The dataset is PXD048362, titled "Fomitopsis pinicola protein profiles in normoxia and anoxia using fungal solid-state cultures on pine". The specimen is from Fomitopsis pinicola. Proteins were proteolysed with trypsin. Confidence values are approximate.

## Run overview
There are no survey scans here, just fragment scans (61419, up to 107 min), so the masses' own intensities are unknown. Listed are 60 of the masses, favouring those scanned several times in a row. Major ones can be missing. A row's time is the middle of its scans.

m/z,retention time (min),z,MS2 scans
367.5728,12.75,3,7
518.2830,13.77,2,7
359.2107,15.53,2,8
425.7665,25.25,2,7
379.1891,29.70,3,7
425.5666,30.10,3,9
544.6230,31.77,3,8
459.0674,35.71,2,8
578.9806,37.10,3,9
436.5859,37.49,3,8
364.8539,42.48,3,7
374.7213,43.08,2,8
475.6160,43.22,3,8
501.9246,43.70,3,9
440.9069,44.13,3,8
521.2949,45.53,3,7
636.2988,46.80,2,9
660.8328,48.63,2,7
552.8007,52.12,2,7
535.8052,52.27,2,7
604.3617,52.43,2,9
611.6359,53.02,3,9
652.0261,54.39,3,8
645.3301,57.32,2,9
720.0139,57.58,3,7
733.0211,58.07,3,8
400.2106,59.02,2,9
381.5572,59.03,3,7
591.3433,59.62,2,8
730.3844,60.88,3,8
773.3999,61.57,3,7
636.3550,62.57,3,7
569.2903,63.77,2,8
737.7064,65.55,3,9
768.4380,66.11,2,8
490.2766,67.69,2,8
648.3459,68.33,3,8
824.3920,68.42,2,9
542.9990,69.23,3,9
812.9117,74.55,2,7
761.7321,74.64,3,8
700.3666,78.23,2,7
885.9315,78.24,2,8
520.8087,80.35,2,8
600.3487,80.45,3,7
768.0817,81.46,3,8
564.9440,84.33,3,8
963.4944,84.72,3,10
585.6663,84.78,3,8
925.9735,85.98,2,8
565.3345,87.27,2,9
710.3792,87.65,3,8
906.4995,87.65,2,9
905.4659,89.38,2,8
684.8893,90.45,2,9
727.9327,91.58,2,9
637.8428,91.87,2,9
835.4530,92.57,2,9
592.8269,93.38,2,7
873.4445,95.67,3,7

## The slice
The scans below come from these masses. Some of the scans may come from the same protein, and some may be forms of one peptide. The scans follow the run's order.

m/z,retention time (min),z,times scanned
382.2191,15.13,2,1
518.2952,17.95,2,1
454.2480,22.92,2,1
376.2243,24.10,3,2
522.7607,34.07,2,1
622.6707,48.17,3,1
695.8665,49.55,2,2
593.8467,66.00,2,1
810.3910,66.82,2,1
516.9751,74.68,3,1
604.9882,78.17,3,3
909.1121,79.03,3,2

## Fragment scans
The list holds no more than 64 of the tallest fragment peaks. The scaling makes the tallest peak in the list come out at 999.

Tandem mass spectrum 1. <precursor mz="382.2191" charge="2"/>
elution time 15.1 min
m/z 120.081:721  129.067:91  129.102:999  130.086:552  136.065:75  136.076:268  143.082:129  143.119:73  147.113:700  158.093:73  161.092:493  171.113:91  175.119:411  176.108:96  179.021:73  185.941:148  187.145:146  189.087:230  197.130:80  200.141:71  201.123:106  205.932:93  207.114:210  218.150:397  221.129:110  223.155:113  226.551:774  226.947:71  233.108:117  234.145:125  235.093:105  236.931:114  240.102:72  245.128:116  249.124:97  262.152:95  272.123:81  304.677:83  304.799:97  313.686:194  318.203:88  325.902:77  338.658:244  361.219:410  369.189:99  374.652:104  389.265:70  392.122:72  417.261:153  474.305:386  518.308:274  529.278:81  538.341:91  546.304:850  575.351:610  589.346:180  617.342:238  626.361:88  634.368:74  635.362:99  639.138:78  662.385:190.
Fragment assignments: 175.119 = y1; 262.152 = y2; 361.219 = y3; 474.305 = y4; 575.351 = y5; 662.385 = y6; 189.087 = b2; 158.093 = y1-NH3; 245.128 = y2-NH3; 272.123 = b3-H2O; 161.092 = a2
Suggested sequence: TSTLVSR (confidence 95%)

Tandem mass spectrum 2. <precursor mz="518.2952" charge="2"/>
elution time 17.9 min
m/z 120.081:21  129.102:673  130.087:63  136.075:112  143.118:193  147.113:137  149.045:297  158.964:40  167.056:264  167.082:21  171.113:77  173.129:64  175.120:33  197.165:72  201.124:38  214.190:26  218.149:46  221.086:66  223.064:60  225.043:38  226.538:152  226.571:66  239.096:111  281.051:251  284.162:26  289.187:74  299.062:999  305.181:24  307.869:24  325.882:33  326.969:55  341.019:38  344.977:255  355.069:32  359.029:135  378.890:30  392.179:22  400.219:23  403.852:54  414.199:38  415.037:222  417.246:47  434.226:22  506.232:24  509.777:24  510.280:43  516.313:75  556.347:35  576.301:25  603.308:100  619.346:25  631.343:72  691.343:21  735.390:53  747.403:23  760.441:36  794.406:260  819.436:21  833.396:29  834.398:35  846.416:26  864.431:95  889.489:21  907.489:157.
Fragment assignments: 147.113 = y1; 218.149 = y2; 289.187 = y3; 417.246 = y4; 516.313 = y5; 631.343 = y6; 794.406 = y7; 907.489 = y8; 619.346 = b5; 747.403 = b6; 129.102 = y1-H2O; 130.087 = y1-NH3; 201.124 = y2-NH3; 400.219 = y4-NH3; 214.190 = a2; 509.777 = precursor-NH3 2+; 136.075 = immonium Y
Suggested sequence: KLYDVQAAK (confidence 99%)

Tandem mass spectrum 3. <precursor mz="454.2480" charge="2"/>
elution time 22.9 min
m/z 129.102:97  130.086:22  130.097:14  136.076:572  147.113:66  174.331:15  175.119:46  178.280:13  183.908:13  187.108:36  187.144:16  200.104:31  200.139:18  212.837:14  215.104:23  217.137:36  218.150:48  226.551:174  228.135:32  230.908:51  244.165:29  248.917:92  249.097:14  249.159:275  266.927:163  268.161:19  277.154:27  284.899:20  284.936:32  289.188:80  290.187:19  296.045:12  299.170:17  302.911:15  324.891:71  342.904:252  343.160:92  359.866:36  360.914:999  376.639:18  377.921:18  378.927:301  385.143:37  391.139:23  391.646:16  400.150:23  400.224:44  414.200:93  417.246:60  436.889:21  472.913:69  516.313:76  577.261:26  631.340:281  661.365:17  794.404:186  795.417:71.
Compared with scan 2, the neutral mass is about 128.09 Da lighter. The peaks in common include scan 2's y1, y2, y3, y4, y5, y6 and y7.
Fragment assignments: 147.113 = y1; 218.150 = y2; 289.188 = y3; 417.246 = y4; 516.313 = y5; 631.340 = y6; 794.404 = y7; 277.154 = b2; 129.102 = y1-H2O; 130.086 = y1-NH3; 200.139 = y2-H2O; 249.159 = a2; 299.170 = VQA internal; 343.160 = DVQ internal; 414.200 = DVQA internal; 136.076 = immonium Y
Suggested sequence: LYDVQAAK (confidence 99%)

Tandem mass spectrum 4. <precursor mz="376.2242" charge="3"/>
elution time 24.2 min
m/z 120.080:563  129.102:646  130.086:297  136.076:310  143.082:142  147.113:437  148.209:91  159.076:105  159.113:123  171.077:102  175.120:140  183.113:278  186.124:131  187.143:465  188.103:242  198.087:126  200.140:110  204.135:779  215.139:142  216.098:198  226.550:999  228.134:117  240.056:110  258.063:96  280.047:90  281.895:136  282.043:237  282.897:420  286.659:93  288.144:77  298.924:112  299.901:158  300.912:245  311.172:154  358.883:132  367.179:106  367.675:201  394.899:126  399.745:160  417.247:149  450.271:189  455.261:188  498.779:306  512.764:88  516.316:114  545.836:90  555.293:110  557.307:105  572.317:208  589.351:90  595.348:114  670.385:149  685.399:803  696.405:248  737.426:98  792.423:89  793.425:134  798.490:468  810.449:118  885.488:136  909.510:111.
Fragment assignments: 147.113 = y1; 204.135 = y2; 572.317 = y5; 286.659 = y5 2+; 685.399 = y6; 798.490 = y7; 399.745 = y7 2+; 450.271 = y8 2+; 228.134 = b2; 129.102 = y1-H2O; 130.086 = y1-NH3; 186.124 = y2-H2O; 555.293 = y5-NH3; 498.779 = y9-NH3 2+; 311.172 = b3-H2O; 200.140 = a2
Suggested sequence: INTLIRPDGK (confidence 99%)

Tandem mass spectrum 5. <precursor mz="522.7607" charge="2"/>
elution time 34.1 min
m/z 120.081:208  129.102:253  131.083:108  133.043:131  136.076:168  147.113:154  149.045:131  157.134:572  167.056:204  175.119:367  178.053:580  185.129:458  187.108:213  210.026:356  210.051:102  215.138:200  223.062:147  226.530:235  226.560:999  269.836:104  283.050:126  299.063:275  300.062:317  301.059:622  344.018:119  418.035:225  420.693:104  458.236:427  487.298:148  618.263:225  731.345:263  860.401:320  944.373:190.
Fragment assignments: 175.119 = y1; 458.236 = y4; 618.263 = y5; 731.345 = y6; 860.401 = y7; 185.129 = b2; 157.134 = a2; 133.043 = immonium C(cam)
Suggested sequence: ALELC[Carbamidomethyl]PADR (confidence 95%)

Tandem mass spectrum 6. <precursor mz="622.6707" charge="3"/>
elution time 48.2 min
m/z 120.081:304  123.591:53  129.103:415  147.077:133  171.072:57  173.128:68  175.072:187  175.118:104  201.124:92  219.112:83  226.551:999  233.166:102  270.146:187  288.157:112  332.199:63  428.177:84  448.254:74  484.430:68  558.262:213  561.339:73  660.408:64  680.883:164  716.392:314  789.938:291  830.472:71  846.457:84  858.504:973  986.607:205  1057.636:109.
Fragment assignments: 175.118 = y1; 448.254 = y4; 561.339 = y5; 660.408 = y6; 858.504 = y8; 986.607 = y9; 1057.636 = y10; 680.883 = y13 2+; 716.392 = y14 2+; 789.938 = y15 2+; 175.072 = b2; 288.157 = b3; 846.457 = b17 2+; 270.146 = b3-H2O; 147.077 = a2; 173.128 = SL-CO internal; 201.124 = SL internal; 332.199 = LFA internal; 120.081 = immonium F
Suggested sequence: SSLFASDTAKPTVIATTR (confidence 99%)

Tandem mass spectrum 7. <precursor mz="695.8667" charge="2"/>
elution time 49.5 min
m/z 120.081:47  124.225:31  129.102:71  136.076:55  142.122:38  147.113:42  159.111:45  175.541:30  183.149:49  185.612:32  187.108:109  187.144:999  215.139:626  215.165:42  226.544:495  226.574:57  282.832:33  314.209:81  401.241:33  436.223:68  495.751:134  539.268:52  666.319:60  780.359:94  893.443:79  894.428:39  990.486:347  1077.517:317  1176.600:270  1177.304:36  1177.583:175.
Fragment assignments: 147.113 = y1; 436.223 = y4; 666.319 = y6; 780.359 = y7; 893.443 = y8; 990.486 = y9; 495.751 = y9 2+; 1077.517 = y10; 539.268 = y10 2+; 1176.600 = y11; 215.139 = b2; 314.209 = b3; 401.241 = b4; 129.102 = y1-H2O; 187.144 = a2; 187.108 = VS internal
Suggested sequence: TIVSPLNTESAMK (confidence 99%)

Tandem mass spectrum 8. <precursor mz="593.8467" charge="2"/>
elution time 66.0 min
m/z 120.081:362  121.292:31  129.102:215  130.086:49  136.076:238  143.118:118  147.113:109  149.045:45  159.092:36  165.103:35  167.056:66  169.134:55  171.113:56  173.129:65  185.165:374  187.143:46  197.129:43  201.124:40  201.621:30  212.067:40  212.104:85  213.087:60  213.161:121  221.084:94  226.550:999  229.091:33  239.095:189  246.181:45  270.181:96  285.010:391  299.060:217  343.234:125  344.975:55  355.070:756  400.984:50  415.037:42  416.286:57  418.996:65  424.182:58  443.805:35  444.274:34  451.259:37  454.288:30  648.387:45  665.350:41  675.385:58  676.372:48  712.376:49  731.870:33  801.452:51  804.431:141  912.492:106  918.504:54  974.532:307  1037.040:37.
Fragment assignments: 147.113 = y1; 246.181 = y2; 416.286 = y4; 675.385 = y6; 804.431 = y7; 974.532 = y9; 213.161 = b2; 270.181 = b3; 129.102 = y1-H2O; 130.086 = y1-NH3; 185.165 = a2
Suggested sequence: VLGIEC[Carbamidomethyl]VGIVK (confidence 99%)

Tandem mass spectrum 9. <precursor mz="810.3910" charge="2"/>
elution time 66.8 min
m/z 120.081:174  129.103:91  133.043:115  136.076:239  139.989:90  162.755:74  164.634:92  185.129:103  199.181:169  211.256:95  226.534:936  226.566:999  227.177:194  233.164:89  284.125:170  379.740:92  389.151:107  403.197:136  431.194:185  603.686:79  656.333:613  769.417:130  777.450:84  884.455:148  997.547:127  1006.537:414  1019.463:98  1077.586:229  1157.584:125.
Fragment assignments: 656.333 = y6; 769.417 = y7; 884.455 = y8; 997.547 = y9; 1157.584 = y10; 185.129 = b2; 389.151 = DC[Carbamidomethyl]L internal; 133.043 = immonium C(cam); 136.076 = immonium Y
Suggested sequence: LAYDC[Carbamidomethyl]LDIPAPSER (confidence 90%)

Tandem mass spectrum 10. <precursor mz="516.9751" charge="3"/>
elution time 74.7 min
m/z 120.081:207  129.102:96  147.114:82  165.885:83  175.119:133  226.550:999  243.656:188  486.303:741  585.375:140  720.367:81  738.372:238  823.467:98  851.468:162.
Fragment assignments: 175.119 = y1; 486.303 = y4; 243.656 = y4 2+; 585.375 = y5; 738.372 = b7; 851.468 = b8; 720.367 = b7-H2O; 823.467 = a8
Suggested sequence: LHTGLSELLVPLTR (confidence 90%)

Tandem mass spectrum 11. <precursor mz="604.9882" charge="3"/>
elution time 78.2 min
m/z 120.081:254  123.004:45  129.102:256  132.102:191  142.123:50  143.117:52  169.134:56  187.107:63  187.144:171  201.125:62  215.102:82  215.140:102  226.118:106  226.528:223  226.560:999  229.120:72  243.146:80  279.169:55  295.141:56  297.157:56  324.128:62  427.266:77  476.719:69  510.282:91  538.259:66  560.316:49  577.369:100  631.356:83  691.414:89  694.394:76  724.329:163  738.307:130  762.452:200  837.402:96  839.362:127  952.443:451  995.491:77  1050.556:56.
Fragment assignments: 132.102 = y1; 279.169 = y2; 577.369 = y5; 691.414 = y6; 762.452 = y7; 215.140 = b2; 538.259 = b5; 724.329 = b7; 837.402 = b8; 952.443 = b9; 476.719 = b9 2+; 187.144 = a2; 324.128 = ADH internal; 427.266 = ANKI internal; 120.081 = immonium F
Suggested sequence: LTADHDALDVANKIGFI (confidence 99%)

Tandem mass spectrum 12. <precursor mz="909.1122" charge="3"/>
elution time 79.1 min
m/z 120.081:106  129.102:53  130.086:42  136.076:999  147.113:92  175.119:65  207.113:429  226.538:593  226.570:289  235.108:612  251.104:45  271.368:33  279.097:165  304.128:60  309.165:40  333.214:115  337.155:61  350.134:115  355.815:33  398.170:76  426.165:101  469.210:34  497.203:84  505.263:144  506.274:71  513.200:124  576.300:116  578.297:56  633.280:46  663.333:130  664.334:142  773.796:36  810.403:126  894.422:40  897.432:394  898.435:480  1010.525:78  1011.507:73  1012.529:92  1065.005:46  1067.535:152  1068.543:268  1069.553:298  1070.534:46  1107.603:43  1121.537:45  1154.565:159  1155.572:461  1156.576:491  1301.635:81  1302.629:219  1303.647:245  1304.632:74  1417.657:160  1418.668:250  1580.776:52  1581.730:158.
Fragment assignments: nothing assigned
Suggested sequence: no reliable match

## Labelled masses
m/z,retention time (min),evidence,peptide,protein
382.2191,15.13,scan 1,TSTLVSR,Sec1-like protein (A0A165TC91)
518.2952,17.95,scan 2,KLYDVQAAK,Large ribosomal subunit protein uL23 N-terminal domain-containing protein (A0A165NKV0)
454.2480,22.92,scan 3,LYDVQAAK,Large ribosomal subunit protein uL23 N-terminal domain-containing protein (A0A165NKV0)
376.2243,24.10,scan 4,INTLIRPDGK,Large ribosomal subunit protein uL23 N-terminal domain-containing protein (A0A165NKV0)
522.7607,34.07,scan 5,ALELC[Carbamidomethyl]PADR,Sec39 domain-containing protein (S8G0W0)
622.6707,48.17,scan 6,SSLFASDTAKPTVIATTR,Zinc-binding oxidoreductase (S8EZJ6)
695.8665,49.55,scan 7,TIVSPLNTESAMK,Large ribosomal subunit protein uL23 N-terminal domain-containing protein (A0A165NKV0)
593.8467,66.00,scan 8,VLGIEC[Carbamidomethyl]VGIVK,Zinc-binding oxidoreductase (S8EZJ6)
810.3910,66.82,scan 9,LAYDC[Carbamidomethyl]LDIPAPSER,Sec39 domain-containing protein (S8G0W0)
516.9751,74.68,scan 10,LHTGLSELLVPLTR,Sec1-like protein (A0A165TC91)
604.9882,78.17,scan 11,LTADHDALDVANKIGFI,Large ribosomal subunit protein uL23 N-terminal domain-containing protein (A0A165NKV0)
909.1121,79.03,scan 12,unlabelled,-

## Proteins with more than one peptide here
- Scans 1 and 10: 2 peptides of Sec1-like protein (DAEQUDRAFT_703524, A0A165TC91, Daedalea quercina). These scans cover residues 129-135 and 380-393 of its 691 residues.
- Scans 2, 3, 4, 7 and 11: 5 peptides of Large ribosomal subunit protein uL23 N-terminal domain-containing protein (DAEQUDRAFT_729503, A0A165NKV0, Daedalea quercina). These scans cover residues 77-89, 116-134 and 141-157 of its 157 residues.
- Scans 5 and 9: 2 peptides of Sec39 domain-containing protein (FOMPIDRAFT_1058329, S8G0W0, Fomitopsis schrenkii). These scans cover residues 710-723 and 878-886 of its 1030 residues.
- Scans 6 and 8: 2 peptides of Zinc-binding oxidoreductase (FOMPIDRAFT_131114, S8EZJ6, Fomitopsis schrenkii). These scans cover residues 61-71 and 171-188 of its 338 residues.